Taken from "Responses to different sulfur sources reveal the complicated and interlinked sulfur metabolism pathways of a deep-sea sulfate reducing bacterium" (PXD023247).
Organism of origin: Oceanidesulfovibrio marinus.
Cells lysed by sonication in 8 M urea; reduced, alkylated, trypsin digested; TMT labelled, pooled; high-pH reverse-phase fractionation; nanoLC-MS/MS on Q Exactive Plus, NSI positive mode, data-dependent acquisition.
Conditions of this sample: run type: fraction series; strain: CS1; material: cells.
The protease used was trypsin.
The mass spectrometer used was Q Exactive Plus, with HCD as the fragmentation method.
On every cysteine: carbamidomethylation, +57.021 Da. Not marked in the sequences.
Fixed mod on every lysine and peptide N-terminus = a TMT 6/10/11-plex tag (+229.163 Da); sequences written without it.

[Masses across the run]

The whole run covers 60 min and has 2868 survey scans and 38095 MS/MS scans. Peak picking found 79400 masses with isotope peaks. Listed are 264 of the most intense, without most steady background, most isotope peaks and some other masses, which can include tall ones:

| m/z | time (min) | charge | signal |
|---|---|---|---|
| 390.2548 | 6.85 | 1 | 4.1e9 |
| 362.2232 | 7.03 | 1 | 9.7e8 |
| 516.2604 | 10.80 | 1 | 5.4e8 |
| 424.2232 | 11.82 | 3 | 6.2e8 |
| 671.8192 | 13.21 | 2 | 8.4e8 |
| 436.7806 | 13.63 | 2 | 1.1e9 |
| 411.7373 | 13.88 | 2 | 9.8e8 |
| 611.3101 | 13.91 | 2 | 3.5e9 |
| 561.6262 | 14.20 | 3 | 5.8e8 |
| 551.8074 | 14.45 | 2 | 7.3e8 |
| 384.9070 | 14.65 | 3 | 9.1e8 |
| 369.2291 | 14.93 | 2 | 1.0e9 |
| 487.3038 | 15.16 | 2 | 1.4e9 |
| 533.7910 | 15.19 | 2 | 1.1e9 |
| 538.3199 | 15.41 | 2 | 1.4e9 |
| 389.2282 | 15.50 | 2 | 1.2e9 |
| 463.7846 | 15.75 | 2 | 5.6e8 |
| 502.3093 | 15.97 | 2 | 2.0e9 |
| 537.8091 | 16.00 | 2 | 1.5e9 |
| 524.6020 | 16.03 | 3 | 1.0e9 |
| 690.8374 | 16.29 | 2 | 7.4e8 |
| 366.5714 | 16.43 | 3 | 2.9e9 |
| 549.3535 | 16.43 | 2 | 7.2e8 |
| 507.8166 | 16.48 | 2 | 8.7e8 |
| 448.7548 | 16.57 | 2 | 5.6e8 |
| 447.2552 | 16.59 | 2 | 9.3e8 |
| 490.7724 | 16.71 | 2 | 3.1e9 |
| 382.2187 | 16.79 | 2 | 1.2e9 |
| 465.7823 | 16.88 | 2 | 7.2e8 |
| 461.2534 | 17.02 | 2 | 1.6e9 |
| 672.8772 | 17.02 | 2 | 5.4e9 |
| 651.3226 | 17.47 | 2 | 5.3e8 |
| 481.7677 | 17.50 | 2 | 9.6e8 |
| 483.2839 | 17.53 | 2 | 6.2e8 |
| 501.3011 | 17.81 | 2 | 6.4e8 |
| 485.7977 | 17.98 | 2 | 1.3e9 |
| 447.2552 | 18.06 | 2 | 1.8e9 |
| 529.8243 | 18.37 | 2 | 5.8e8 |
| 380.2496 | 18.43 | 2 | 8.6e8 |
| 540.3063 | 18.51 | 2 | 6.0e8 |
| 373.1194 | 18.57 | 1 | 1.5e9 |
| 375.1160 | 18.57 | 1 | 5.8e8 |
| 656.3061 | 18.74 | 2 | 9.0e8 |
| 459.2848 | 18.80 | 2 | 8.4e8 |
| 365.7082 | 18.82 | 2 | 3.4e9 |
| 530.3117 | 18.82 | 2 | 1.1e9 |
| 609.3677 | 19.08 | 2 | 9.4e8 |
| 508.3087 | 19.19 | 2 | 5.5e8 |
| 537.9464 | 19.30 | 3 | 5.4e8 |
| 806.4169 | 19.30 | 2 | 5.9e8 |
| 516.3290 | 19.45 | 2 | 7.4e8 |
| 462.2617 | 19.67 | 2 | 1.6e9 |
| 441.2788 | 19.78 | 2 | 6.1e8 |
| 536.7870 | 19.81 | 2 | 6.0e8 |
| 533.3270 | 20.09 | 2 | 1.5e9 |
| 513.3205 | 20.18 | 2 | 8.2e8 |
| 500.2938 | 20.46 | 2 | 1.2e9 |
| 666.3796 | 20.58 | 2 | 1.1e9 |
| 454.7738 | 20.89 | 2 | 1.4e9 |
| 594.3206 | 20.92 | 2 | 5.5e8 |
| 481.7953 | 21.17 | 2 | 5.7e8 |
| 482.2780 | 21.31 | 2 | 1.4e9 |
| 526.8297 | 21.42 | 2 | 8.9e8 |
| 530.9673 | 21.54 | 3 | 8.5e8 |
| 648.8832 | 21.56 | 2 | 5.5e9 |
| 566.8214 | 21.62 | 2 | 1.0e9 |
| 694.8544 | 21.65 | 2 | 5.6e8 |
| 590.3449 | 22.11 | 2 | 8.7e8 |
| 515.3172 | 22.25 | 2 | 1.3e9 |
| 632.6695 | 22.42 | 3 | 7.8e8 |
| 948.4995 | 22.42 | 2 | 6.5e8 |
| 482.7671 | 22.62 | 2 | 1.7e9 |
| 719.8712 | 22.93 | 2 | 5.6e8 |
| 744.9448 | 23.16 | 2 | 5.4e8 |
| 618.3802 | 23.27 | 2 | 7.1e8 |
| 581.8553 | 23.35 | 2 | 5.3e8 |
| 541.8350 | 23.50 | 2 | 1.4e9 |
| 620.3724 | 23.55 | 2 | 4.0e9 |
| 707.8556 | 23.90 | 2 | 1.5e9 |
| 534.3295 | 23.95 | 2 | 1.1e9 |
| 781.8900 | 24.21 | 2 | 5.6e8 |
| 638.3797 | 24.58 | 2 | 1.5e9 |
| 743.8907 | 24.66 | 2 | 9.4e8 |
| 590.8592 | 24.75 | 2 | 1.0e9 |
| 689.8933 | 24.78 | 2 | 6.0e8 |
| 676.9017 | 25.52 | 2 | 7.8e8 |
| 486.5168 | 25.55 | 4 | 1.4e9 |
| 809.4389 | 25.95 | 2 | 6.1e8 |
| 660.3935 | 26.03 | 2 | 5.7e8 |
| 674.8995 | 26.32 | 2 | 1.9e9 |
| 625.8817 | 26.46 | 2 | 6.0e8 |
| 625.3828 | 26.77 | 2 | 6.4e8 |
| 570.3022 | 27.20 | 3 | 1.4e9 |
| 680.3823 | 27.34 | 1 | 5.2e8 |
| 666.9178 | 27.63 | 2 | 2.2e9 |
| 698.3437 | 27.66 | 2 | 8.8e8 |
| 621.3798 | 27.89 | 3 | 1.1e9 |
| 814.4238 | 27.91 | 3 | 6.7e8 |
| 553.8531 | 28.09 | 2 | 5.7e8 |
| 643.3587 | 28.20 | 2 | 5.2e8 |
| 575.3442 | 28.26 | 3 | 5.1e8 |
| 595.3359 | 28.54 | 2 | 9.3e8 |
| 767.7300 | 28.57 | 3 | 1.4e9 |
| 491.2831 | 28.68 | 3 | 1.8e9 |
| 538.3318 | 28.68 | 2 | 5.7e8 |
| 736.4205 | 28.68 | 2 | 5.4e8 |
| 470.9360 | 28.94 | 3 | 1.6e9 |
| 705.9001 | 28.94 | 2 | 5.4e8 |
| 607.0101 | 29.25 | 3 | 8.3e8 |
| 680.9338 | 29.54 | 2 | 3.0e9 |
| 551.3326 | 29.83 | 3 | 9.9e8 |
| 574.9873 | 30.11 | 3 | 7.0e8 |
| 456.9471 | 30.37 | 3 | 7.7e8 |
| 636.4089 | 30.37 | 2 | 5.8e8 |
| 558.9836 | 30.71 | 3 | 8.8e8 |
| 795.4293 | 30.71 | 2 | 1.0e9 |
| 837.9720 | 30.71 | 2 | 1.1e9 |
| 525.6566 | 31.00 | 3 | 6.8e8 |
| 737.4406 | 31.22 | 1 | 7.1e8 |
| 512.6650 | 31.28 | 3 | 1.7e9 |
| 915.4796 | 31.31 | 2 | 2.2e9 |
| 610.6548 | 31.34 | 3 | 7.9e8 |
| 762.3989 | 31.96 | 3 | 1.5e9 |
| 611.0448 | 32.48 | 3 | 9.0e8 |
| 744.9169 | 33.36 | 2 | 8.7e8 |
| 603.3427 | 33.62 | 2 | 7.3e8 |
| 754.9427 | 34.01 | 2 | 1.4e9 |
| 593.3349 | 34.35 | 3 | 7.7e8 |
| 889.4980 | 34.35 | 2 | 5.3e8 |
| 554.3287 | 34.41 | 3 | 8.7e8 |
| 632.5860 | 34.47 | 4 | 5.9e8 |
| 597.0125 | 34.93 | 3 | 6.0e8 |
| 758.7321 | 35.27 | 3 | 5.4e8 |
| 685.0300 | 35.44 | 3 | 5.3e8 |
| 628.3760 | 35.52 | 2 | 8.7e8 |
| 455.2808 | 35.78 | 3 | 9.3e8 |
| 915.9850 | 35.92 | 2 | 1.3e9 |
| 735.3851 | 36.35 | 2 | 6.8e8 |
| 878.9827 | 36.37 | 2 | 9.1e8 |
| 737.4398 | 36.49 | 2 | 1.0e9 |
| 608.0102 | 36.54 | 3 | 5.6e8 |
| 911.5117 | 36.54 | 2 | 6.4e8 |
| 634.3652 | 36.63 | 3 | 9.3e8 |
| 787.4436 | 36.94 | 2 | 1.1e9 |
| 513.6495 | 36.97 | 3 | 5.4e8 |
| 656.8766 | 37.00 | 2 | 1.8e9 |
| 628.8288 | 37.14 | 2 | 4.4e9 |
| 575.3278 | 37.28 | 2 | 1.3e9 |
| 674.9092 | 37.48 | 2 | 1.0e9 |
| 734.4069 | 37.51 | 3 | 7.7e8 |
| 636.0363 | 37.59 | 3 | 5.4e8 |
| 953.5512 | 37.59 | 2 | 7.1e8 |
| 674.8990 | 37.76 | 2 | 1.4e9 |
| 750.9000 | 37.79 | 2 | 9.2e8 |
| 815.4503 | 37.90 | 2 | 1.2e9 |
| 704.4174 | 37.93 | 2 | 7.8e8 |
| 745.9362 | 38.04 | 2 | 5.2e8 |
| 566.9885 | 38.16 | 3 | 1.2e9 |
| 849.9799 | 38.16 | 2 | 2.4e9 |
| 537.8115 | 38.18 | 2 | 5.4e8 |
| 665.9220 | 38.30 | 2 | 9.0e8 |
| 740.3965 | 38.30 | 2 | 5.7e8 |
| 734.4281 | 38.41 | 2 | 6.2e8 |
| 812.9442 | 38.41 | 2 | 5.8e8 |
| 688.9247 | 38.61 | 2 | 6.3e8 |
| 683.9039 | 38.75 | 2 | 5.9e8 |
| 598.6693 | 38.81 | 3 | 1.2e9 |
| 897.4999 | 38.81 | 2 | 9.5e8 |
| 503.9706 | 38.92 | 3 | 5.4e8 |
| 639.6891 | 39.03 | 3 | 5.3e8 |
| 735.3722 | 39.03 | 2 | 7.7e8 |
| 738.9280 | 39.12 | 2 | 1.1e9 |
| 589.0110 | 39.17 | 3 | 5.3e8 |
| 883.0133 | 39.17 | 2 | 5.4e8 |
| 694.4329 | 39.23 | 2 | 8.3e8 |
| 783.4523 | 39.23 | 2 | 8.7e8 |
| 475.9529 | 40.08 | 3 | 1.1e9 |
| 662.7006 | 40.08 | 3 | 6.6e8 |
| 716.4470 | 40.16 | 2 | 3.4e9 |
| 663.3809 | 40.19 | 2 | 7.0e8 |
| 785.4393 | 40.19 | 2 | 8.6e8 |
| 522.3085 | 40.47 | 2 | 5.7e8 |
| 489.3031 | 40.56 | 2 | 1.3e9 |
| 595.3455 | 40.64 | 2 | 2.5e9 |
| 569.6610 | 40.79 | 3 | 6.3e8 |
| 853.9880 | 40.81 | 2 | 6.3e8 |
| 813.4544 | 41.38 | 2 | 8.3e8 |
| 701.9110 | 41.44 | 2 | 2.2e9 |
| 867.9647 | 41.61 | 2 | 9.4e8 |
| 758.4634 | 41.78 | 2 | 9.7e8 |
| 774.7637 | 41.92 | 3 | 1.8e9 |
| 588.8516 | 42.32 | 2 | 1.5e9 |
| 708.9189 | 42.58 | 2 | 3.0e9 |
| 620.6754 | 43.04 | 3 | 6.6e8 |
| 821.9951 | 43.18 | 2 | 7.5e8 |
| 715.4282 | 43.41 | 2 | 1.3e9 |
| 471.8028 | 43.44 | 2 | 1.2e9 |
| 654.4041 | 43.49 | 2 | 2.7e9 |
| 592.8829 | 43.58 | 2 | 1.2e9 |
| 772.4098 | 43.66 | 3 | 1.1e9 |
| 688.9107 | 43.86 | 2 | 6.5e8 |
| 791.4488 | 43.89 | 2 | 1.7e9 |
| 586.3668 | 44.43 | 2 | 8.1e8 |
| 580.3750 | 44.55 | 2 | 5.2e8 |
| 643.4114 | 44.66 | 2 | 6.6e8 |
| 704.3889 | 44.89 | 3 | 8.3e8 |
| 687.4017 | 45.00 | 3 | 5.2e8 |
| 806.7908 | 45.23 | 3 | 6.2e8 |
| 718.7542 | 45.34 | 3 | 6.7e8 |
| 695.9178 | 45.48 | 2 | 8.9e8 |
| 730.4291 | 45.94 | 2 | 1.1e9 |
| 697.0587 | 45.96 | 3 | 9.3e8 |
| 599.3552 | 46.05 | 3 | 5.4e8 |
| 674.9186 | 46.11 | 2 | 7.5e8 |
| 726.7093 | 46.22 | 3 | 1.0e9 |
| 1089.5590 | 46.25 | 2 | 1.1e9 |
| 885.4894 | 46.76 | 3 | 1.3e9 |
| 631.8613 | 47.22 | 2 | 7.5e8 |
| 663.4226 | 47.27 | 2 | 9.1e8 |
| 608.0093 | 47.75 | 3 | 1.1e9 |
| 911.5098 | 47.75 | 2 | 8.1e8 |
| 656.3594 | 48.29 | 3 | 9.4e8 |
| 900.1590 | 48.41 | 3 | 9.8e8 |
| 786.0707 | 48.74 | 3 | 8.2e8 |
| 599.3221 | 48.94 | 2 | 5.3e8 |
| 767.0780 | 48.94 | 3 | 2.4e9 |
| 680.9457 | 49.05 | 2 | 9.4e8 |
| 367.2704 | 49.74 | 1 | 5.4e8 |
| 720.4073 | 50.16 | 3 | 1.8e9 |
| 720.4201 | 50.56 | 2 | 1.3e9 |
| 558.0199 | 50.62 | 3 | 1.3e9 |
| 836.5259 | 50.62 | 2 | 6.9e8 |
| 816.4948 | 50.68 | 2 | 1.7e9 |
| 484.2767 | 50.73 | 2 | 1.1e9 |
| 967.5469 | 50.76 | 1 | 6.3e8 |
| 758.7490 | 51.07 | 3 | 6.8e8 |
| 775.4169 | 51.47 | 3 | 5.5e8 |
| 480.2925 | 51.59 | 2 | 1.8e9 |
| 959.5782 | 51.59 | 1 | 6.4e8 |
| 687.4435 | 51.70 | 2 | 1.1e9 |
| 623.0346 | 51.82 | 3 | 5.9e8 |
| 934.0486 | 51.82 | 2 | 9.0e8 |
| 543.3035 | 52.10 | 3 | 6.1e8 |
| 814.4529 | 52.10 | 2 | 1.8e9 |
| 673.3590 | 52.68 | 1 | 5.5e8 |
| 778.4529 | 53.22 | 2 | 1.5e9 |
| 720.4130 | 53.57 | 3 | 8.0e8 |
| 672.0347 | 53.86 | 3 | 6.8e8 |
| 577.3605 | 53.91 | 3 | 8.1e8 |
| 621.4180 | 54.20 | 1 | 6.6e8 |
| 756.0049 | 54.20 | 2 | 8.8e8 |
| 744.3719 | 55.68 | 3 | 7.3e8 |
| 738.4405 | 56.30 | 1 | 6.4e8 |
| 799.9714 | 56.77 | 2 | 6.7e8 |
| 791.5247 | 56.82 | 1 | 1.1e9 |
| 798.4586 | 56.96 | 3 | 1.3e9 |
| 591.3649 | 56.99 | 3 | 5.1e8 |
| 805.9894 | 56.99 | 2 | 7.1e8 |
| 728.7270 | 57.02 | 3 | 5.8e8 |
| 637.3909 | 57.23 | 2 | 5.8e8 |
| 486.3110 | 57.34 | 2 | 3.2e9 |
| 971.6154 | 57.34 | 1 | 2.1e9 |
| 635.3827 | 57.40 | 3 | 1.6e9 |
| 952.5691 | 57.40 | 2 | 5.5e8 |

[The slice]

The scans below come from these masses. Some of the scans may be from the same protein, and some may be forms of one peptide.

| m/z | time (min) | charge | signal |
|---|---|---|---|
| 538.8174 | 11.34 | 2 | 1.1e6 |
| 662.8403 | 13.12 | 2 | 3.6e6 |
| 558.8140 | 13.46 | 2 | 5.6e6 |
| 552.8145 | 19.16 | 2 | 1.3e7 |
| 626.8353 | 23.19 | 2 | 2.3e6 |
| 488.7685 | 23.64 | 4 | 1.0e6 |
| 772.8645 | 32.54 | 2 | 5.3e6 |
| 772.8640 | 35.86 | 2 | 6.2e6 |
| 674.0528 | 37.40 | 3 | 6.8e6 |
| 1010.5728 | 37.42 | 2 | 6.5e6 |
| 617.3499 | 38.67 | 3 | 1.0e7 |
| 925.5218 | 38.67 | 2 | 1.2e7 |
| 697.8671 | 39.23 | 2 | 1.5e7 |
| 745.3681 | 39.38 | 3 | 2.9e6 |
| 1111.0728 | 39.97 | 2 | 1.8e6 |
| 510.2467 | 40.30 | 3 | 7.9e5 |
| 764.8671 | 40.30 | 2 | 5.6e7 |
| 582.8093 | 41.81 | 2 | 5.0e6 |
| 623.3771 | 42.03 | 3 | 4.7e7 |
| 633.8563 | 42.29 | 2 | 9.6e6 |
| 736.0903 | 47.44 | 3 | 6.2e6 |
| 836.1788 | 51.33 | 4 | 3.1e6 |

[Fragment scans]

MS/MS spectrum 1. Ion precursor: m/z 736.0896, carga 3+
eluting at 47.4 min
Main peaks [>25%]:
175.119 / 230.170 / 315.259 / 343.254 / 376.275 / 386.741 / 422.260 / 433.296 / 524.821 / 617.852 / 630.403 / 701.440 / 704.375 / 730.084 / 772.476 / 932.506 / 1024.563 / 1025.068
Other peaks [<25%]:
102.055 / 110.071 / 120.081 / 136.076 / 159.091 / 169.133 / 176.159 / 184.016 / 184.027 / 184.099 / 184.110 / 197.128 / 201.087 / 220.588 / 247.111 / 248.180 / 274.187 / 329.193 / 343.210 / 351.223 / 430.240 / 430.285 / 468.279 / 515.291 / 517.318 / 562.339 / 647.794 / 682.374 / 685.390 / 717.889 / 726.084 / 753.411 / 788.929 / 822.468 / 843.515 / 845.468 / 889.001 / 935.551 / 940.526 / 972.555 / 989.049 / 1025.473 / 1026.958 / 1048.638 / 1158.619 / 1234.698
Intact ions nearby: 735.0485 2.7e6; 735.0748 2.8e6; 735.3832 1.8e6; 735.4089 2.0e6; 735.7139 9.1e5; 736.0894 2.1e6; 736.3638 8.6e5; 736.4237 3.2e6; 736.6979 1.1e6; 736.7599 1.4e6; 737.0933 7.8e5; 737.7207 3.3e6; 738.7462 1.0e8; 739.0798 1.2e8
Assignments: 102.055 [immonium E], 175.119 [y_1+], 230.170 [intact tag], 315.259 [a_1+], 343.254 [b_1+], 351.223 [y_6++], 386.741 [y_7++], 422.260 [y_8++], 701.440 [y_6+], 730.084 [p-H2O+++], 772.476 [y_7+], 843.515 [y_8+], 932.506 [y_18++], 940.526 [y_9-H2O+]
Likeliest peptide: LEQGLNPVAPDAAIGRLSR (90%)

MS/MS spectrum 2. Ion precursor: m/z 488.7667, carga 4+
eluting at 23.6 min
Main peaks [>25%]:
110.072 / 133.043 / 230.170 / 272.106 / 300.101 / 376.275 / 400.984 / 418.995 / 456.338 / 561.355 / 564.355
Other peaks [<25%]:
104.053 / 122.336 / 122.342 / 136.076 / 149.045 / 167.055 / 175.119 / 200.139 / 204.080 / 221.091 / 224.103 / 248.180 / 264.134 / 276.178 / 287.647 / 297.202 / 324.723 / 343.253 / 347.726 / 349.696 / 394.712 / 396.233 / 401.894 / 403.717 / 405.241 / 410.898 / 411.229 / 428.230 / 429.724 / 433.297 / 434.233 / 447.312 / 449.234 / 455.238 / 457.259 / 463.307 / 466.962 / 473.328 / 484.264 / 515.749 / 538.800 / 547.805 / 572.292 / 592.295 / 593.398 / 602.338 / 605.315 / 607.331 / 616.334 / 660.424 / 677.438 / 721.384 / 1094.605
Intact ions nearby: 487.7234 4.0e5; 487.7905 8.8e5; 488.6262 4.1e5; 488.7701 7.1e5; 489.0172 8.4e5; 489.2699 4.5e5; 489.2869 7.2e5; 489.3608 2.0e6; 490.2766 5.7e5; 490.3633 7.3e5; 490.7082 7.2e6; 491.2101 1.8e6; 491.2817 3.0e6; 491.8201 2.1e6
Assignments: 110.072 [immonium H], 133.043 [immonium C(cam)], 230.170 [intact tag], 297.202 [b_3++], 343.253 [b_1+], 347.726 [b_4++], 376.275 [y_1+], 396.233 [b_5-H2O++], 405.241 [b_5++], 411.229 [b_9+++], 429.724 [y_6++], 433.297 [y_2+], 456.338 [b_2+], 484.264 [p-H2O++++], 515.749 [y_8++], 538.800 [b_8-H2O++], 547.805 [b_8++], 561.355 [y_4+], 572.292 [y_9++], 593.398 [b_3+], 607.331 [b_9-H2O++], 616.334 [b_9++], 721.384 [y_5+], 1094.605 [b_8+]
Likeliest peptide: LIHTDIGDHCAGGK (99%)

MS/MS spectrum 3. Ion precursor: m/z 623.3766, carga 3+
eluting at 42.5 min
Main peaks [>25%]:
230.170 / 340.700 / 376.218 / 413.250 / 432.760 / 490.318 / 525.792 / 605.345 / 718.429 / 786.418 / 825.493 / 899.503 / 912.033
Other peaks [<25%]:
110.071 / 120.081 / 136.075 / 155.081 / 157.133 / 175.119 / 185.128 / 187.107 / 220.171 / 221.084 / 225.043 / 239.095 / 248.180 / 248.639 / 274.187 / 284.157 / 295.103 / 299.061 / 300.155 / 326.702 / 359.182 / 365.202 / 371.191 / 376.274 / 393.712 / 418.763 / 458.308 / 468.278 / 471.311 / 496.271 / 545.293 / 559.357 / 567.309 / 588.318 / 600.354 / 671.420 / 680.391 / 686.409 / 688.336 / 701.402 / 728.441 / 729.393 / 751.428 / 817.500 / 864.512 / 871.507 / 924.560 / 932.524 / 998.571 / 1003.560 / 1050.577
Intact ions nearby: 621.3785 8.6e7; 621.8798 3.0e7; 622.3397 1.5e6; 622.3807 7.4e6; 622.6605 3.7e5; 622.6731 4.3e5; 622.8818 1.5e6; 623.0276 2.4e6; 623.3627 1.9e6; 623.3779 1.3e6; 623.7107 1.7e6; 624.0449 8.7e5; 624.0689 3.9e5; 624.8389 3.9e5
Assignments: 110.071 [immonium H], 157.133 [internal AL-CO], 185.128 [internal AL], 230.170 [intact tag], 248.639 [b_2++], 284.157 [b_3++], 300.155 [internal LAD], 340.700 [b_4++], 371.191 [internal ALAD], 376.218 [b_5++], 376.274 [y_1+], 432.760 [b_6++], 468.278 [b_7++], 490.318 [y_2+], 496.271 [b_2+], 525.792 [b_8++], 567.309 [b_3+], 588.318 [y_3-NH3+], 605.345 [y_3+], 680.391 [b_4+], 686.409 [y_11++], 701.402 [y_4-NH3+], 718.429 [y_4+], 751.428 [b_5+], 817.500 [y_5+], 864.512 [b_6+], 932.524 [y_6+], 1003.560 [y_7+], 1050.577 [b_8+]
Likeliest peptide: EHALALADVLN(+0.98)NK with an M+1 precursor (90%)

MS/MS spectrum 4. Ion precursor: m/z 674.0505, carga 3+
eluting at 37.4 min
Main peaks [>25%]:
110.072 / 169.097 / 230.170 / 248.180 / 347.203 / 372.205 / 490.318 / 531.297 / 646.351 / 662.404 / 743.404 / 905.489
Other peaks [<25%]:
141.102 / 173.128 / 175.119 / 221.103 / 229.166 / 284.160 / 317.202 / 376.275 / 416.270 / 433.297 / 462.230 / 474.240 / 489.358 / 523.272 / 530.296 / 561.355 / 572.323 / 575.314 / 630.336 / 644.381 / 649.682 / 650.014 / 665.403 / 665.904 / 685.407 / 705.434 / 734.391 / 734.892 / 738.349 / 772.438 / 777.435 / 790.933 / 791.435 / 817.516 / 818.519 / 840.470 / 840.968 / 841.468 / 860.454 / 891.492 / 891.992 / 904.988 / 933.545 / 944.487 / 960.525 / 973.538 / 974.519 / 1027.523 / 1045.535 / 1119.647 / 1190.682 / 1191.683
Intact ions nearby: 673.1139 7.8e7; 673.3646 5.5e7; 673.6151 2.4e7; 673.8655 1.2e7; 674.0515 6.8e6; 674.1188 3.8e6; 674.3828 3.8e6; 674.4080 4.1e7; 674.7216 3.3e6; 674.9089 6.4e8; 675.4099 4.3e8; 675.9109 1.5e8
Assignments: 230.170 [intact tag], 317.202 [a_1+], 376.275 [y_1+], 416.270 [a_2+], 433.297 [y_2+], 490.318 [y_3+], 561.355 [y_4+], 572.323 [b_3+], 662.404 [y_5+], 685.407 [b_4+], 772.438 [b_5+], 944.487 [b_7+], 1027.523 [b_8-H2O+], 1045.535 [b_8+], 1191.683 [y_10+]
Likeliest peptide: DVQISGDTITVTAGGK (99%)
Likely interfering peptide: SVDLSELK [z=2] - 489.358 [y_2+], 531.297 [b_3+], 644.381 [b_4+], 705.434 [y_4+], 818.519 [y_5+], 860.454 [b_6+], 933.545 [y_6+], 973.538 [b_7+]

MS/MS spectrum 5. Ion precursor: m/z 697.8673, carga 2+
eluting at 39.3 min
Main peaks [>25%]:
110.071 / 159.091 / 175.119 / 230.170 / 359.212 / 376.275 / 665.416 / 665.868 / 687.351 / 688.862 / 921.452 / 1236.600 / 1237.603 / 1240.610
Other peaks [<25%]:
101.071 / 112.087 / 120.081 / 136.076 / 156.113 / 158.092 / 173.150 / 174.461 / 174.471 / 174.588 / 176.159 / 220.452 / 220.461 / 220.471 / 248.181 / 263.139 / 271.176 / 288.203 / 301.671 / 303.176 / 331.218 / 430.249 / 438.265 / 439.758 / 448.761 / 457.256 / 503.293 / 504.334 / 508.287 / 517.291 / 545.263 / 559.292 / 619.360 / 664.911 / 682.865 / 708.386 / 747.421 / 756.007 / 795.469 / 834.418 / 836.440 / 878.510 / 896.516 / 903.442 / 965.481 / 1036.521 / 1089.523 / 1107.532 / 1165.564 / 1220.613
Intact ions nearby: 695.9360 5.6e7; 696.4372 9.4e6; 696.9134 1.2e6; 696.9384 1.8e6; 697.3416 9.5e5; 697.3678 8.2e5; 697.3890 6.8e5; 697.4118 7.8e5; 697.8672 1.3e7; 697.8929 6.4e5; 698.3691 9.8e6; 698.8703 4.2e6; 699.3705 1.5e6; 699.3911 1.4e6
Assignments: 101.071 [immonium Q], 112.087 [immonium R-NH3], 120.081 [immonium F], 158.092 [y_1-NH3+], 159.091 [immonium W], 175.119 [y_1+], 230.170 [intact tag], 271.176 [y_2-NH3+], 288.203 [y_2+], 331.218 [a_1+], 359.212 [b_1+], 430.249 [b_2+], 457.256 [y_3-NH3+], 559.292 [b_3+], 687.351 [b_4+], 688.862 [p-H2O++], 708.386 [y_5+], 834.418 [b_5+], 836.440 [y_6+], 903.442 [b_6-H2O+], 921.452 [b_6+], 965.481 [y_7+], 1036.521 [y_8+], 1089.523 [b_7-H2O+], 1107.532 [b_7+], 1220.613 [b_8+]
Likeliest peptide: EAEQFSWLR (99%)

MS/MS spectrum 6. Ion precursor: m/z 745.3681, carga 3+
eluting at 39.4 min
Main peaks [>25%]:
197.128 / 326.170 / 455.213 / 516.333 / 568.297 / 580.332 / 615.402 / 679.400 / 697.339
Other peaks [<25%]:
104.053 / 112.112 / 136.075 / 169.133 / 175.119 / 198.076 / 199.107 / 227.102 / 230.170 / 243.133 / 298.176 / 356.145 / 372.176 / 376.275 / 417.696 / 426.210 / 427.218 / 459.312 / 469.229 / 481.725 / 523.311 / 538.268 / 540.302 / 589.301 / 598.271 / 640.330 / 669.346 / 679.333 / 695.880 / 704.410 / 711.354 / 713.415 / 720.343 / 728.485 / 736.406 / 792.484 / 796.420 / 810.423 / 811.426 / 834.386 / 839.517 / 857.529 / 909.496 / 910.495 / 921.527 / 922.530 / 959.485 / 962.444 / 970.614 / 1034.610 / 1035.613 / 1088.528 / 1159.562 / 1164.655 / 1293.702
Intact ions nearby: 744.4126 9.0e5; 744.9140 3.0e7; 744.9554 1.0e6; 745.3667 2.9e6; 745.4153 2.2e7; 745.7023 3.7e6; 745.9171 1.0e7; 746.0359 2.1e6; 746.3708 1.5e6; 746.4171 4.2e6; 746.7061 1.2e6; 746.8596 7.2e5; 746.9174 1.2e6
Assignments: 104.053 [immonium M], 136.075 [immonium Y], 175.119 [y_1+], 230.170 [intact tag], 589.301 [b_3+], 640.330 [y_5+], 720.343 [b_4+], 796.420 [y_7+], 834.386 [b_5+], 959.485 [y_8+], 962.444 [b_6+], 1088.528 [y_9+], 1159.562 [y_10+]
Likeliest peptide: TEEMNQLAEYGVAAHWR (90%)

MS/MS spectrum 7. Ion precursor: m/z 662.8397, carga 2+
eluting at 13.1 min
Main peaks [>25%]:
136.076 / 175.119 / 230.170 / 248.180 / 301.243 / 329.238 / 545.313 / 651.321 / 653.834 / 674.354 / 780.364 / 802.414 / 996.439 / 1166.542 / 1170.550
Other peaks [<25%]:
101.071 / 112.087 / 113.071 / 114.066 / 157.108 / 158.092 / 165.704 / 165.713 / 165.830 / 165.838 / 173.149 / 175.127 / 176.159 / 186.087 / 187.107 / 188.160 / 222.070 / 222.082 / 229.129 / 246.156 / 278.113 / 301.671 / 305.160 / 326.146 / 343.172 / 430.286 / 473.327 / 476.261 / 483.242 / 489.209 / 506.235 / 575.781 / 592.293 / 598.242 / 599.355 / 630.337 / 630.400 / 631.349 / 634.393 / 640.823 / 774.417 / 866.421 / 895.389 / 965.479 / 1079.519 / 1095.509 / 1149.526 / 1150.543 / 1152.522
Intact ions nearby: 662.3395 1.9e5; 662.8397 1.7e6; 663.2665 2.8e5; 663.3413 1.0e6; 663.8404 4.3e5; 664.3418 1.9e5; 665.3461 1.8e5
Assignments: 101.071 [immonium Q], 112.087 [immonium R-NH3], 136.076 [immonium Y], 157.108 [y_1-H2O+], 158.092 [y_1-NH3+], 175.119 [y_1+], 186.087 [internal NA], 229.129 [y_2-NH3+], 230.170 [intact tag], 246.156 [y_2+], 278.113 [internal YN], 301.243 [a_1+], 329.238 [b_1+], 343.172 [y_3-NH3+], 430.286 [b_2+], 506.235 [y_4-NH3+], 545.313 [b_3+], 651.321 [y_5+], 653.834 [p-H2O++], 674.354 [b_4+], 774.417 [a_5+], 780.364 [y_6+], 802.414 [b_5+], 895.389 [y_7+], 965.479 [b_6+], 996.439 [y_8+], 1079.519 [b_7+]
Likeliest peptide: VTDEQYNAR (99%)

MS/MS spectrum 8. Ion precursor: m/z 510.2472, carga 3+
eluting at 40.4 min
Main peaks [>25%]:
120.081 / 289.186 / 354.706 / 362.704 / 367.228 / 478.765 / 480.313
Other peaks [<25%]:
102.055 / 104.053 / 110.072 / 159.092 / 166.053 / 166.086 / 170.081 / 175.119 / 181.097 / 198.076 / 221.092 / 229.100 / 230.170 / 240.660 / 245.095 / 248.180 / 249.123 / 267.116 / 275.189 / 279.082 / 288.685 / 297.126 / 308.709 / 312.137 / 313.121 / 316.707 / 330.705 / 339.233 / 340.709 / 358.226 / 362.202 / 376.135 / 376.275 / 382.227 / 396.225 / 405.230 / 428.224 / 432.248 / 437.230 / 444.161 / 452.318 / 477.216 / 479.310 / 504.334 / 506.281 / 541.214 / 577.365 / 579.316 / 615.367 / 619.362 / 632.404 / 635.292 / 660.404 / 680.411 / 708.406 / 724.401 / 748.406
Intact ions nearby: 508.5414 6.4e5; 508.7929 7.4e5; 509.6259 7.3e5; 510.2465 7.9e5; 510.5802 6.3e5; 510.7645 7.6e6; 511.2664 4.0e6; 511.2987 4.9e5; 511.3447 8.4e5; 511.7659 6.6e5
Assignments: 102.055 [immonium E], 104.053 [immonium M], 120.081 [immonium F], 159.092 [immonium W], 175.119 [y_1+], 230.170 [intact tag], 432.248 [b_2+], 579.316 [b_3+], 635.292 [y_5+]
Likeliest peptide: MAFWESQMNR (90%)

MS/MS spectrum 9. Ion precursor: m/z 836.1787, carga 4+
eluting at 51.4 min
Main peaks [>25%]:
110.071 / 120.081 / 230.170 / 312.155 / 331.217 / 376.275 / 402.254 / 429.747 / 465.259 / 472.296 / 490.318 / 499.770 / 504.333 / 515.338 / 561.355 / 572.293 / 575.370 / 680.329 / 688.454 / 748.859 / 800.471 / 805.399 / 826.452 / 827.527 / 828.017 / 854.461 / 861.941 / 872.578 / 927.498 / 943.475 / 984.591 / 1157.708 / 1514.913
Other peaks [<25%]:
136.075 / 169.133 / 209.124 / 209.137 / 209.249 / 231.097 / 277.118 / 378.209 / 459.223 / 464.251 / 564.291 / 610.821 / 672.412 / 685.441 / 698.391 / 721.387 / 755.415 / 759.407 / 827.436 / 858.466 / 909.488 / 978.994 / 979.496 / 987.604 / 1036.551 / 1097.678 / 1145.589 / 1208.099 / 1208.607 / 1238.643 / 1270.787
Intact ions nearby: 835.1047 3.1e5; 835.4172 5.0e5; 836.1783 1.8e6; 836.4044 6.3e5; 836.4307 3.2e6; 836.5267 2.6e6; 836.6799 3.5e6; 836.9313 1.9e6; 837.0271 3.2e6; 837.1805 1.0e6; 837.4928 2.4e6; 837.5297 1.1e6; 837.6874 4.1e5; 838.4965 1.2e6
Compared with scan 2, this peptide measures about 1389.65 Da heavier. Recurring here: scan 2's y_1+, y_4+, y_5+ and y_9++.
Assignments: 110.071 [immonium H], 120.081 [immonium F], 136.075 [immonium Y], 230.170 [intact tag], 312.155 [internal PVD], 331.217 [a_1+], 376.275 [y_1+], 459.223 [internal PVDF], 472.296 [b_2+], 490.318 [y_3+], 561.355 [y_4+], 572.293 [y_9++], 680.329 [y_11++], 698.391 [b_4+], 721.387 [y_5+], 748.859 [y_12++], 755.415 [b_5+], 805.399 [y_13++], 826.452 [b_6+], 861.941 [y_14++], 909.488 [b_7-H2O+], 927.498 [b_7+], 943.475 [y_15++], 978.994 [y_16++], 979.496 [y_16++ 13C], 1208.099 [y_20++], 1208.607 [y_20++ 13C], 1238.643 [b_10+]
Likeliest peptide: ELPEGATPVDFAYLIHTDIGDHCAGGK (99%)
Likely interfering peptide: TAIGLDAILAQK [z=2] - 402.254 [b_2+], 504.333 [y_2+], 515.338 [b_3+], 575.370 [y_3+], 685.441 [b_5+], 688.454 [y_4+], 800.471 [b_6+], 872.578 [y_6+], 984.591 [b_8+], 987.604 [y_7+], 1097.678 [b_9+], 1157.708 [y_9+], 1270.787 [y_10+]

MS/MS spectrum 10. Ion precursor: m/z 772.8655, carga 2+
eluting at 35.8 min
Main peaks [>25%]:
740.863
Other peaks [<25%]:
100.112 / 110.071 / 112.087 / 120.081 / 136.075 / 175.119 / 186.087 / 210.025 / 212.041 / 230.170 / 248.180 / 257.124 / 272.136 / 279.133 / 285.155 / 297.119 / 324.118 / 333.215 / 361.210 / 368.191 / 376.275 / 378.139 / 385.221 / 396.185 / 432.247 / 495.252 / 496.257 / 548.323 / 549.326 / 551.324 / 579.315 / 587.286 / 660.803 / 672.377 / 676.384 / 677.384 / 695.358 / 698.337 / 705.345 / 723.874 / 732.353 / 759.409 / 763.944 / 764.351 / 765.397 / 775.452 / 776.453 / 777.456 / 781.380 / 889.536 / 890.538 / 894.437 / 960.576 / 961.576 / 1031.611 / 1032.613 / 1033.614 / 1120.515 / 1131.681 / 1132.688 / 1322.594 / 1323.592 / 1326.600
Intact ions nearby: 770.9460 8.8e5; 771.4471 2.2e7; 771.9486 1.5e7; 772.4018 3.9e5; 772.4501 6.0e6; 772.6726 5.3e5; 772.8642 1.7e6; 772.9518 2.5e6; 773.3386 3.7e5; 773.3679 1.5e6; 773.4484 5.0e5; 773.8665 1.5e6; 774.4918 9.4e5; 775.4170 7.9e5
Relative to scan 8, the neutral mass is about 16.00 Da heavier. The peaks in common include scan 8's b_2+, b_3+ and y_1+.
Assignments: 112.087 [immonium R-NH3], 120.081 [immonium F], 175.119 [y_1+], 230.170 [intact tag], 272.136 [y_2-NH3+], 333.215 [a_1+], 361.210 [b_1+], 432.247 [b_2+], 551.324 [a_3+], 579.315 [b_3+], 587.286 [y_5-CH4SO+], 740.863 [p-CH4SO++], 764.351 [p-NH3++], 765.397 [b_4+], 894.437 [b_5+], 1120.515 [y_9-CH4SO+]
Likeliest peptide: MAFWESQM(+15.99)NR (90%)

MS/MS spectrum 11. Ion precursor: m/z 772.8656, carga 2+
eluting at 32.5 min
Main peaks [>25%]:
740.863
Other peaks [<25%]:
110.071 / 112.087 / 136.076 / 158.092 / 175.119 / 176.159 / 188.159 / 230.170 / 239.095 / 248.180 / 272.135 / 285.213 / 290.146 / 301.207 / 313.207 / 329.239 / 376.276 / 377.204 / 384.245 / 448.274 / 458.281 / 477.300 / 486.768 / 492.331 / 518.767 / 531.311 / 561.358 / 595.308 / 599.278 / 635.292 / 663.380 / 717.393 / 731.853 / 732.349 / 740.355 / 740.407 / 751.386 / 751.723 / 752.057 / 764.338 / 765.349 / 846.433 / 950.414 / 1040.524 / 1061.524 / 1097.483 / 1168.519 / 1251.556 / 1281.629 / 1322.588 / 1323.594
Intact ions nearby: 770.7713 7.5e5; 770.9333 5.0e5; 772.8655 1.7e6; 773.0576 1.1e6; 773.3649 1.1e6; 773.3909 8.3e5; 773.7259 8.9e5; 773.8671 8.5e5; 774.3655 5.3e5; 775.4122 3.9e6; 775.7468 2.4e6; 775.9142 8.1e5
Relative to scan 8, this peptide measures about 16.00 Da heavier. Recurring here: that scan's y_1+ and y_5+. Moved by the same mass: that scan's b_3+ to 595.308.
Assignments: 112.087 [immonium R-NH3], 158.092 [y_1-NH3+], 175.119 [y_1+], 230.170 [intact tag], 272.135 [y_2-NH3+], 377.204 [b_1+], 384.245 [b_2-CH4SO+], 531.311 [b_3-CH4SO+], 595.308 [b_3+], 635.292 [y_5+], 717.393 [b_4-CH4SO+], 740.863 [p-CH4SO++], 764.338 [y_6+], 846.433 [b_5-CH4SO+], 950.414 [y_7+], 1061.524 [b_7-CH4SO+], 1097.483 [y_8+], 1168.519 [y_9+]
Likeliest peptide: M(+15.99)AFWESQMNR (90%)

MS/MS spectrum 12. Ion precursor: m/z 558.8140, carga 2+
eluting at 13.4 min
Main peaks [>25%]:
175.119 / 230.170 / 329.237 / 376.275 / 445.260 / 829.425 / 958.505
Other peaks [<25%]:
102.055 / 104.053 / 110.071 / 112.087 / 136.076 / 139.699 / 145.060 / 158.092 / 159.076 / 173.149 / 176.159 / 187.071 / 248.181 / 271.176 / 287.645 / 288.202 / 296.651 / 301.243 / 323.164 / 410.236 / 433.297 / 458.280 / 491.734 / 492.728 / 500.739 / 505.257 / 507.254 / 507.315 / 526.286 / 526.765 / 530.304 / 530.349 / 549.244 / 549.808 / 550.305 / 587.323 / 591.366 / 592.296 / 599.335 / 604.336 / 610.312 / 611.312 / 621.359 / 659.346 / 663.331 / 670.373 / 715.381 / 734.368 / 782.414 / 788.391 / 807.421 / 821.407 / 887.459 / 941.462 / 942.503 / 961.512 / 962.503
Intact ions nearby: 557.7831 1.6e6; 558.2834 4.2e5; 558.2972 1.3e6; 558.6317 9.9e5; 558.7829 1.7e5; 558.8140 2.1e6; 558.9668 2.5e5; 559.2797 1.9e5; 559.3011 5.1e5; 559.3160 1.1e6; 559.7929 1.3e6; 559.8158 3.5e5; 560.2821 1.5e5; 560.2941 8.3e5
Assignments: 102.055 [immonium E], 112.087 [immonium R-NH3], 158.092 [y_1-NH3+], 175.119 [y_1+], 230.170 [intact tag], 271.176 [y_2-NH3+], 288.202 [y_2+], 301.243 [a_1+], 329.237 [b_1+], 458.280 [b_2+], 530.304 [y_4+], 549.808 [p-H2O++], 550.305 [p-NH3++], 587.323 [b_3+], 659.346 [y_5+], 715.381 [b_4+], 788.391 [y_6+], 829.425 [b_5+], 942.503 [b_6+]
Likeliest peptide: VEEQNIR (99%)

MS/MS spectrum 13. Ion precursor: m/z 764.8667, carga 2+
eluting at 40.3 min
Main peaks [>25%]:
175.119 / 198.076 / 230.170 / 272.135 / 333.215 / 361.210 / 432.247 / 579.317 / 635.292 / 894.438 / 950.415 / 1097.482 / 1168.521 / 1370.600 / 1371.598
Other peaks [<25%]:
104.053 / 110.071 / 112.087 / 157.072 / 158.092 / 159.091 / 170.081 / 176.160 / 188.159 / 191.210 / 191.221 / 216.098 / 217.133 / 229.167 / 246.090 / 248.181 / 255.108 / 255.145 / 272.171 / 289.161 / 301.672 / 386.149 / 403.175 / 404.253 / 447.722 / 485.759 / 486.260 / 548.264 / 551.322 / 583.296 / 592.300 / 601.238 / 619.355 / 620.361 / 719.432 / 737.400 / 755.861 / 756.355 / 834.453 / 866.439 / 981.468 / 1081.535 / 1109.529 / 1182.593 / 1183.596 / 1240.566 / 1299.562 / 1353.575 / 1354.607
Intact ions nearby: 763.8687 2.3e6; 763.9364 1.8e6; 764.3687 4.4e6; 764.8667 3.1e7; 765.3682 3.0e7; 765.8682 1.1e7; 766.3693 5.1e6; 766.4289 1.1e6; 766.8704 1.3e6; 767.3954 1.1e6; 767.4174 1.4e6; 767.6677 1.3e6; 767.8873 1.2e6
Same neutral mass as scan 8, at another charge and at about the same time. The peaks in common include that scan's b_2+, b_3+, y_1+ and y_5+.
Assignments: 104.053 [immonium M], 112.087 [immonium R-NH3], 158.092 [y_1-NH3+], 159.091 [immonium W], 175.119 [y_1+], 216.098 [internal SQ], 230.170 [intact tag], 246.090 [internal MN], 272.135 [y_2-NH3+], 289.161 [y_2+], 333.215 [a_1+], 361.210 [b_1+], 403.175 [y_3-NH3+], 404.253 [a_2+], 432.247 [b_2+], 548.264 [y_4+], 551.322 [a_3+], 579.317 [b_3+], 635.292 [y_5+], 755.861 [p-H2O++], 756.355 [p-NH3++], 866.439 [a_5+], 894.438 [b_5+], 950.415 [y_7+], 981.468 [b_6+], 1081.535 [a_7+], 1097.482 [y_8+], 1109.529 [b_7+], 1168.521 [y_9+], 1240.566 [b_8+], 1354.607 [b_9+]
Likeliest peptide: MAFWESQMNR (99%)

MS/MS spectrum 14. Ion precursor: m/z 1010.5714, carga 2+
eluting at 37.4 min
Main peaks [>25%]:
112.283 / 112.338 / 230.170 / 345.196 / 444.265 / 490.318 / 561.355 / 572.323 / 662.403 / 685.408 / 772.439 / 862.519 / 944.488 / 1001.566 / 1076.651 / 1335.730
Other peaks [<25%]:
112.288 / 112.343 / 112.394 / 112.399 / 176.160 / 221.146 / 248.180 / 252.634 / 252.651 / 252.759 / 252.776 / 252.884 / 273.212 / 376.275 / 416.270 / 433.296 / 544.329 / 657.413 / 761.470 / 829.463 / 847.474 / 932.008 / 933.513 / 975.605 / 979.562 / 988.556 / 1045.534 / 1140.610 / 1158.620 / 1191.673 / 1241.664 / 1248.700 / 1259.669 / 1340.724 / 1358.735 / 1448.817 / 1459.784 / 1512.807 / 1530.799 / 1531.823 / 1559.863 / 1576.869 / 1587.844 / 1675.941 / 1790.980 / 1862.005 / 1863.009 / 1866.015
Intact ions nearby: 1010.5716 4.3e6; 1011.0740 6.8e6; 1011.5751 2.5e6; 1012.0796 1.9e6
The same neutral mass as scan 4, at another charge and at about the same time. Recurring here: scan 4's b_7+, b_8+, y_1+, y_2+, y_3+, y_4+, y_5+ and y_10+.
Assignments: 230.170 [intact tag], 345.196 [b_1+], 376.275 [y_1+], 416.270 [a_2+], 433.296 [y_2+], 444.265 [b_2+], 490.318 [y_3+], 544.329 [a_3+], 561.355 [y_4+], 572.323 [b_3+], 657.413 [a_4+], 662.403 [y_5+], 685.408 [b_4+], 761.470 [y_6+], 772.439 [b_5+], 829.463 [b_6+], 862.519 [y_7+], 944.488 [b_7+], 975.605 [y_8+], 1001.566 [p-H2O++], 1045.534 [b_8+], 1076.651 [y_9+], 1140.610 [b_9-H2O+], 1158.620 [b_9+], 1191.673 [y_10+], 1241.664 [b_10-H2O+], 1248.700 [y_11+], 1259.669 [b_10+], 1335.730 [y_12+], 1340.724 [b_11-H2O+], 1358.735 [b_11+], 1448.817 [y_13+], 1459.784 [b_12+], 1512.807 [b_13-H2O+], 1576.869 [y_14+], 1587.844 [b_14+], 1675.941 [y_15+]
Likeliest peptide: DVQISGDTITVTAGGK (99%)

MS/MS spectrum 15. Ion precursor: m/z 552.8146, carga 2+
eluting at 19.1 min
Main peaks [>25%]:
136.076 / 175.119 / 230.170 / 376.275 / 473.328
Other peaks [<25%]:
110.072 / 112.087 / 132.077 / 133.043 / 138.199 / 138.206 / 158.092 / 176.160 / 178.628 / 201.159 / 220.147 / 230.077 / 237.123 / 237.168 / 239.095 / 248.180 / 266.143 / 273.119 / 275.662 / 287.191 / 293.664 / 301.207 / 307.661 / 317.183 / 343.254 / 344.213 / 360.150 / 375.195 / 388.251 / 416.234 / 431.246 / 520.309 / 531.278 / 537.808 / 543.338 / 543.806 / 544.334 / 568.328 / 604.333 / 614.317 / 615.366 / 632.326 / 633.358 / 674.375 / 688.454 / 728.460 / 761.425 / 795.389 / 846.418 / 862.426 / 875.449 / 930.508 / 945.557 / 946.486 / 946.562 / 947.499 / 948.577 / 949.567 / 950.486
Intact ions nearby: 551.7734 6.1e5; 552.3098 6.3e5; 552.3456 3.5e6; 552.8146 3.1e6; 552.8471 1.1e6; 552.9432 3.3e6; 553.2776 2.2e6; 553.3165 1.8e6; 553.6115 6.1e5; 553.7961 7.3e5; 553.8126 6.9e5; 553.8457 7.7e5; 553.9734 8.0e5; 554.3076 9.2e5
Assignments: 112.087 [immonium R-NH3], 158.092 [y_1-NH3+], 175.119 [y_1+], 230.170 [intact tag], 237.123 [y_4-NH3++], 273.119 [y_2-NH3+], 344.213 [b_1+], 360.150 [y_3-NH3+], 431.246 [b_2+], 543.806 [p-H2O++], 544.334 [b_3+], 615.366 [b_4+], 930.508 [b_7+]
Likeliest peptide: NSLALSDR (99%)

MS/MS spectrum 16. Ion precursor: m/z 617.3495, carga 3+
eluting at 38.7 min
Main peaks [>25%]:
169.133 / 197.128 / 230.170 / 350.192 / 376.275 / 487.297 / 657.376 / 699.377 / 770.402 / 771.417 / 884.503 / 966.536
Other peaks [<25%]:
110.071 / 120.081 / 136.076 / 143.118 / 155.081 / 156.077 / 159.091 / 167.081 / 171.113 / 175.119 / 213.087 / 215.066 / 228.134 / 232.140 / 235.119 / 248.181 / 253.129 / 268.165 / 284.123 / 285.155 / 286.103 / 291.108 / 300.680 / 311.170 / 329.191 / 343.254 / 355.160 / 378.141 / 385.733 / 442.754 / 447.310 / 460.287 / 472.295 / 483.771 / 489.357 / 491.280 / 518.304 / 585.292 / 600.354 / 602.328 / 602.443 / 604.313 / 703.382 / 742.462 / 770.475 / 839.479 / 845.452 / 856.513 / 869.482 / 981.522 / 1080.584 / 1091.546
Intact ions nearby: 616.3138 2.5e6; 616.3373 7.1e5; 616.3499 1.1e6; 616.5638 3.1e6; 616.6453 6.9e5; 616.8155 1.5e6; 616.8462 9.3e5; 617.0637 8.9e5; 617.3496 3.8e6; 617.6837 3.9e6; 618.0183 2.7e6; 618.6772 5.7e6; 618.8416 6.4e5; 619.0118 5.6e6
Against scan 1, the neutral mass is about 356.22 Da lighter. Recurring here: scan 1's b_1+ and y_1+. Moved by the same mass: scan 1's y_8+ to 487.297 (y_5+ here).
Assignments: 143.118 [internal GL-CO], 169.133 [internal PV-CO], 171.113 [internal GL], 175.119 [y_1+], 197.128 [internal PV], 213.087 [internal PD], 228.134 [internal LN], 230.170 [intact tag], 232.140 [y_2+], 268.165 [internal PVA], 284.123 [internal APD], 285.155 [internal GLN], 311.170 [internal NPV], 343.254 [b_1+], 350.192 [y_7++], 355.160 [internal APDA], 472.295 [b_2+], 483.771 [y_10++], 487.297 [y_5+], 585.292 [y_6-NH3+], 600.354 [b_3+], 602.328 [y_6+], 657.376 [b_4+], 699.377 [y_7+], 856.513 [a_6+], 869.482 [y_9+], 884.503 [b_6+], 966.536 [y_10+], 1080.584 [y_11+]
Likeliest peptide: LEQGLNPVAPDAAIGR (99%)

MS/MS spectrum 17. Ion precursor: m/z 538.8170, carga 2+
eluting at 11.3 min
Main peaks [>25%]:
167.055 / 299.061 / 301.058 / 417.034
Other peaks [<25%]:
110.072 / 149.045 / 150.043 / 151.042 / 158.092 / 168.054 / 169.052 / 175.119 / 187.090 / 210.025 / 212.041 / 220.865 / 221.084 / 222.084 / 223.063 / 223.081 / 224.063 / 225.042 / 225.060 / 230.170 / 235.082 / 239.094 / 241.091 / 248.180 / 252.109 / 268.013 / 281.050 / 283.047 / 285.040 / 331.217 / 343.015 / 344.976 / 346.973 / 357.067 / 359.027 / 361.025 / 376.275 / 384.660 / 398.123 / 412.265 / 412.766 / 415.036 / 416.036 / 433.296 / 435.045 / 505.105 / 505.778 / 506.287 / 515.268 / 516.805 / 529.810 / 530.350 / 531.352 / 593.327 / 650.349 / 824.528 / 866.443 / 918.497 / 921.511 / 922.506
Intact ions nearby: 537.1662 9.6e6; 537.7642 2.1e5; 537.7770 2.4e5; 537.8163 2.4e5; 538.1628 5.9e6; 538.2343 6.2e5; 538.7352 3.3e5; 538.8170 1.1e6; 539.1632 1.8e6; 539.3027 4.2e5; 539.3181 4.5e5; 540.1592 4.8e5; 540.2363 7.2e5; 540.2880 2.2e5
Assignments: 158.092 [y_1-NH3+], 175.119 [y_1+], 230.170 [intact tag], 331.217 [b_1+], 529.810 [p-H2O++]
Likeliest peptide: TLTTQQR (90%)

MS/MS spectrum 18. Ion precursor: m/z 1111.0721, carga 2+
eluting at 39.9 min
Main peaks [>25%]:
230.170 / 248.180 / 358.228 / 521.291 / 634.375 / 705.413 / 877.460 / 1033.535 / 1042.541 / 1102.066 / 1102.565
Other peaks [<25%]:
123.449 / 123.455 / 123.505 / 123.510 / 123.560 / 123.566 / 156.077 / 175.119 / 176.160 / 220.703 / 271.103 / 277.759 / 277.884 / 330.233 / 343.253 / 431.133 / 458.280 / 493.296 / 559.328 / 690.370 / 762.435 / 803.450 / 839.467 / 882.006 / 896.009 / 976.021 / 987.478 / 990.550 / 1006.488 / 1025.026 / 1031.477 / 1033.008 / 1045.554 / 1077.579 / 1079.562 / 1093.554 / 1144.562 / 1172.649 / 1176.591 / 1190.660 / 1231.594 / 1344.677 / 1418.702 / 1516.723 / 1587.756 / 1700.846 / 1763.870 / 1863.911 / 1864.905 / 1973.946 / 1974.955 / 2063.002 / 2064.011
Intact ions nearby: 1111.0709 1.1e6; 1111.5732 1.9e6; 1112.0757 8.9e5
Assignments: 175.119 [y_1+], 230.170 [intact tag], 343.253 [b_1+], 458.280 [b_2+], 559.328 [b_3+], 690.370 [b_4+], 803.450 [b_5+], 1006.488 [y_9+], 1045.554 [b_7+], 1102.066 [p-H2O++], 1102.565 [b_8+], 1176.591 [y_11+], 1418.702 [y_13+], 1763.870 [y_16+]
Likeliest peptide: LDTMLNQGINQSSLSQSR (99%)

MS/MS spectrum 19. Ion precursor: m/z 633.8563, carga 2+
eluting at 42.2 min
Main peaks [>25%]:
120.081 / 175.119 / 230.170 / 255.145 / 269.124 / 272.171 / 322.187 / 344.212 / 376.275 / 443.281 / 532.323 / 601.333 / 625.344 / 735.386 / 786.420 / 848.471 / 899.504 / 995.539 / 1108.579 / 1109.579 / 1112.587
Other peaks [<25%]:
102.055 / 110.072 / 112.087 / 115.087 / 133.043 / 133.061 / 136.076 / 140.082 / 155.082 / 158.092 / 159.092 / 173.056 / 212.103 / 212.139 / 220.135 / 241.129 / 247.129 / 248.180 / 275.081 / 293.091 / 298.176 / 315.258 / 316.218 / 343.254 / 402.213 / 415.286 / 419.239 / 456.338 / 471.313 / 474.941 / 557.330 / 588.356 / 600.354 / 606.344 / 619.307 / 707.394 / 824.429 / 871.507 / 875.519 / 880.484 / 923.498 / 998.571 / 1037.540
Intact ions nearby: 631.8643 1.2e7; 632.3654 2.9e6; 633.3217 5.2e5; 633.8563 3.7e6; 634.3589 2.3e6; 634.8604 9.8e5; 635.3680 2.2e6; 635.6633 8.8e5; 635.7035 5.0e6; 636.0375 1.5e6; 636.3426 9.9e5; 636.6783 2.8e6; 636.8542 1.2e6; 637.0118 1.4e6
Assignments: 102.055 [immonium E], 112.087 [immonium R-NH3], 120.081 [immonium F], 136.076 [immonium Y], 158.092 [y_1-NH3+], 175.119 [y_1+], 230.170 [intact tag], 255.145 [y_2-NH3+], 272.171 [y_2+], 316.218 [a_1+], 344.212 [b_1+], 402.213 [y_3-NH3+], 415.286 [a_2+], 419.239 [y_3+], 443.281 [b_2+], 532.323 [y_4+], 606.344 [b_3+], 625.344 [p-NH3++], 707.394 [a_4+], 735.386 [b_4+], 824.429 [y_6+], 848.471 [b_5+], 923.498 [y_7+], 995.539 [b_6+]
Likeliest peptide: NVYELFPR (99%)

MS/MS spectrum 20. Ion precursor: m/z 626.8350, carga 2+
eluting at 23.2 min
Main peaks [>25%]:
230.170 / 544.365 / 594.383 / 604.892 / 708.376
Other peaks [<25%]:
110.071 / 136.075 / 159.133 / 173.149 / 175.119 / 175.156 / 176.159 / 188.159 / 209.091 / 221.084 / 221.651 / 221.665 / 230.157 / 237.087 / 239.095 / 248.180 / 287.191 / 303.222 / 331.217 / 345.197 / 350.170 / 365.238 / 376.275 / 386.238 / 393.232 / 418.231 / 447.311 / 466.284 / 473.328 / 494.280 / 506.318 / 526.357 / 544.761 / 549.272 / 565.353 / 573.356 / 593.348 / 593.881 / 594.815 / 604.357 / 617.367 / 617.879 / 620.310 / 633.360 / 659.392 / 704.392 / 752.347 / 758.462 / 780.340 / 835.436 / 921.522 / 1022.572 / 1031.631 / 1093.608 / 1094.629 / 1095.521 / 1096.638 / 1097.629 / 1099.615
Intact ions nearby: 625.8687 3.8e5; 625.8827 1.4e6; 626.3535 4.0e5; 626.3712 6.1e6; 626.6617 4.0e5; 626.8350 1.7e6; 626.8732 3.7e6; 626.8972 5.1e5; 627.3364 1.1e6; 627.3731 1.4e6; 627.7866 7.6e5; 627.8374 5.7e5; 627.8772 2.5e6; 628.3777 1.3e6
Assignments: 230.170 [intact tag], 287.191 [b_1+], 376.275 [y_1+], 418.231 [b_2+], 473.328 [y_2+], 549.272 [b_3+], 620.310 [b_4+], 633.360 [y_3+], 704.392 [y_4+], 752.347 [a_5+], 780.340 [b_5+], 835.436 [y_5+]
Likeliest peptide: GMMACPK (90%)

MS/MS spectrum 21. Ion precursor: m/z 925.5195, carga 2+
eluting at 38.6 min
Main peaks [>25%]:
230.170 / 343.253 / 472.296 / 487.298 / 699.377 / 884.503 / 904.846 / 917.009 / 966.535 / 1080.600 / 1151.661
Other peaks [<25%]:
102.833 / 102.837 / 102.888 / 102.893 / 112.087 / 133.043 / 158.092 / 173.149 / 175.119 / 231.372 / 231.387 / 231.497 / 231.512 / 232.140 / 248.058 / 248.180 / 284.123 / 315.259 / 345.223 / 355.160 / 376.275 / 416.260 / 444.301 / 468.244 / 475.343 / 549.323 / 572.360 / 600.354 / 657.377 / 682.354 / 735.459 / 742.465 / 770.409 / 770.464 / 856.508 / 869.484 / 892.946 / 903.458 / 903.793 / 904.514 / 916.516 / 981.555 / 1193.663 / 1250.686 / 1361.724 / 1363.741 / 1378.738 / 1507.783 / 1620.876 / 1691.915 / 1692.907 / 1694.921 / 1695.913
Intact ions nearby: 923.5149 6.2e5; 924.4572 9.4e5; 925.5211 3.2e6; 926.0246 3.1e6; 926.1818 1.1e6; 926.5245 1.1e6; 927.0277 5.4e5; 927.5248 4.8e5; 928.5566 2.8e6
Same neutral mass as scan 16, at another charge and at about the same time. Shared peaks include scan 16's b_4+, b_6+, y_1+, y_2+, y_5+, y_7+, y_9+ and y_10+.
Assignments: 112.087 [immonium R-NH3], 158.092 [y_1-NH3+], 175.119 [y_1+], 230.170 [intact tag], 232.140 [y_2+], 284.123 [internal APD], 315.259 [a_1+], 343.253 [b_1+], 345.223 [y_3+], 355.160 [internal APDA], 416.260 [y_4+], 444.301 [a_2+], 468.244 [internal PDAAI], 472.296 [b_2+], 487.298 [y_5+], 572.360 [a_3+], 600.354 [b_3+], 657.377 [b_4+], 682.354 [y_7-NH3+], 699.377 [y_7+], 742.465 [a_5+], 770.409 [y_8+], 770.464 [b_5+], 856.508 [a_6+], 869.484 [y_9+], 884.503 [b_6+], 916.516 [p-H2O++], 917.009 [p-NH3++], 966.535 [y_10+], 981.555 [b_7+], 1151.661 [b_9+], 1193.663 [y_12+], 1250.686 [y_13+], 1361.724 [y_14-NH3+], 1363.741 [b_11+], 1378.738 [y_14+], 1507.783 [y_15+]
Likeliest peptide: LEQGLNPVAPDAAIGR (99%)

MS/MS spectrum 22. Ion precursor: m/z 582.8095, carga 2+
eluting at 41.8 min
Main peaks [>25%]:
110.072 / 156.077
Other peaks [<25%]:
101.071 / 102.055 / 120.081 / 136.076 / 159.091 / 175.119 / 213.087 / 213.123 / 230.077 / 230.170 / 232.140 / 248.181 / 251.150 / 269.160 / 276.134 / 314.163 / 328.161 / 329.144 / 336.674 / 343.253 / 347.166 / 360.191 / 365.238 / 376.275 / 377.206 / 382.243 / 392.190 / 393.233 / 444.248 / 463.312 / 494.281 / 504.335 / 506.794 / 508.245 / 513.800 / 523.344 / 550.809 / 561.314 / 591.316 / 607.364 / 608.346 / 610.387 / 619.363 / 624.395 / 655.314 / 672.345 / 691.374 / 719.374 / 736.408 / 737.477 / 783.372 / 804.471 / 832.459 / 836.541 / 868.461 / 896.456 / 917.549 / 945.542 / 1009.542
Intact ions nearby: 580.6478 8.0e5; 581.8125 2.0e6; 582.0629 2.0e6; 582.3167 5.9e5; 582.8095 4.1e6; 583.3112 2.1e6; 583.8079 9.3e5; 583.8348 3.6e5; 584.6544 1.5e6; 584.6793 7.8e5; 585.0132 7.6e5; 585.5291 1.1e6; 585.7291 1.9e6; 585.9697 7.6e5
Assignments: 101.071 [immonium Q], 110.072 [immonium H], 120.081 [immonium F], 156.077 [y_1+], 230.170 [intact tag], 251.150 [y_2-H2O+], 269.160 [y_2+], 276.134 [internal FQ], 377.206 [b_1+], 382.243 [y_3+], 444.248 [b_2-CH4SO+], 508.245 [b_2+], 550.809 [p-CH4SO++], 591.316 [b_3-CH4SO+], 655.314 [b_3+], 719.374 [b_4-CH4SO+], 783.372 [b_4+], 832.459 [b_5-CH4SO+], 868.461 [a_5+], 896.456 [b_5+], 945.542 [b_6-CH4SO+], 1009.542 [b_6+]
Likeliest peptide: M(+15.99)MFQLIH (90%); else MM(+15.99)FQLIH (5%)

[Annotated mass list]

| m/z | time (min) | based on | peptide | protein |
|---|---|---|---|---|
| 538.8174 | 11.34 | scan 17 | TLTTQQR | TraR/DksA family transcriptional regulator (A0A6P1ZF72) |
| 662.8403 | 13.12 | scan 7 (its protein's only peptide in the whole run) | VTDEQYNAR | Cupin domain-containing protein (A0ABX6NBZ6) (rests on one peptide) |
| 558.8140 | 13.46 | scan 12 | VEEQNIR | 4Fe-4S dicluster domain-containing protein (A0A6P1ZAH7) |
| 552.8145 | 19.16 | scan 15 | NSLALSDR | livF |
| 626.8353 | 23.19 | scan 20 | GMMACPK | livF |
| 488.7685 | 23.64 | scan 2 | LIHTDIGDHCAGGK | Bifunctional (P)ppGpp synthetase/guanosine-3',5'-bis(Diphosphate) 3'-pyrophosphohydrolase (A0A6P1ZEZ1) |
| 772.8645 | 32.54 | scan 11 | M(+15.99)AFWESQMNR | 4Fe-4S dicluster domain-containing protein (A0A6P1ZAH7) |
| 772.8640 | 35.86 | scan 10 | MAFWESQM(+15.99)NR | 4Fe-4S dicluster domain-containing protein (A0A6P1ZAH7) |
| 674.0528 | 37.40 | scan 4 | DVQISGDTITVTAGGK | 4Fe-4S dicluster domain-containing protein (A0A6P1ZAH7) |
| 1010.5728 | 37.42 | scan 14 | DVQISGDTITVTAGGK | 4Fe-4S dicluster domain-containing protein (A0A6P1ZAH7) |
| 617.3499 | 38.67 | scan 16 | LEQGLNPVAPDAAIGR | TraR/DksA family transcriptional regulator (A0A6P1ZF72) |
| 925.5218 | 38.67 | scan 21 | LEQGLNPVAPDAAIGR | TraR/DksA family transcriptional regulator (A0A6P1ZF72) |
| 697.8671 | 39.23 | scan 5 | EAEQFSWLR | Bifunctional (P)ppGpp synthetase/guanosine-3',5'-bis(Diphosphate) 3'-pyrophosphohydrolase (A0A6P1ZEZ1) |
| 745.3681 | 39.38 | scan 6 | TEEMNQLAEYGVAAHWR | Bifunctional (P)ppGpp synthetase/guanosine-3',5'-bis(Diphosphate) 3'-pyrophosphohydrolase (A0A6P1ZEZ1) |
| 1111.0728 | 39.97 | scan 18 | LDTMLNQGINQSSLSQSR | TraR/DksA family transcriptional regulator (A0A6P1ZF72) |
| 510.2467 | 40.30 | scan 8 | MAFWESQMNR | 4Fe-4S dicluster domain-containing protein (A0A6P1ZAH7) |
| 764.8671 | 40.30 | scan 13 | MAFWESQMNR | 4Fe-4S dicluster domain-containing protein (A0A6P1ZAH7) |
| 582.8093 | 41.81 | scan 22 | M(+15.99)MFQLIH (site uncertain) | 4Fe-4S dicluster domain-containing protein (A0A6P1ZAH7) |
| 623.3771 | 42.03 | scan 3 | EHALALADVLN(+0.98)NK with an M+1 precursor | 4Fe-4S dicluster domain-containing protein (A0A6P1ZAH7) |
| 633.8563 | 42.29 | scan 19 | NVYELFPR | livF |
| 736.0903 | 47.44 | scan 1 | LEQGLNPVAPDAAIGRLSR | TraR/DksA family transcriptional regulator (A0A6P1ZF72) |
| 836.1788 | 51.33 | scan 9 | ELPEGATPVDFAYLIHTDIGDHCAGGK | Bifunctional (P)ppGpp synthetase/guanosine-3',5'-bis(Diphosphate) 3'-pyrophosphohydrolase (A0A6P1ZEZ1) |

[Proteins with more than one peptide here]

- Scans 1, 16, 17, 18 and 21: 4 peptides of TraR/DksA family transcriptional regulator (DQK91_11790, A0A6P1ZF72). These scans cover residues 2-8 and 29-65 of its 112 residues.
- Scans 2, 5, 6 and 9: 4 peptides of Bifunctional (P)ppGpp synthetase/guanosine-3',5'-bis(Diphosphate) 3'-pyrophosphohydrolase (DQK91_13340, A0A6P1ZEZ1). These scans cover residues 324-340, 351-359 and 398-424 of its 737 residues.
- Scans 3, 4, 8, 10, 11, 12, 13, 14 and 22: 5 peptides of 4Fe-4S dicluster domain-containing protein (DQK91_21730, A0A6P1ZAH7). These scans cover residues 123-151, 196-205, 245-251 and 309-315 of its 319 residues.
- Scans 15, 19 and 20: 3 peptides of ABC transporter ATP-binding protein (livF, A0A6P1ZDP7). These scans cover residues 118-125, 150-156 and 198-205 of its 236 residues.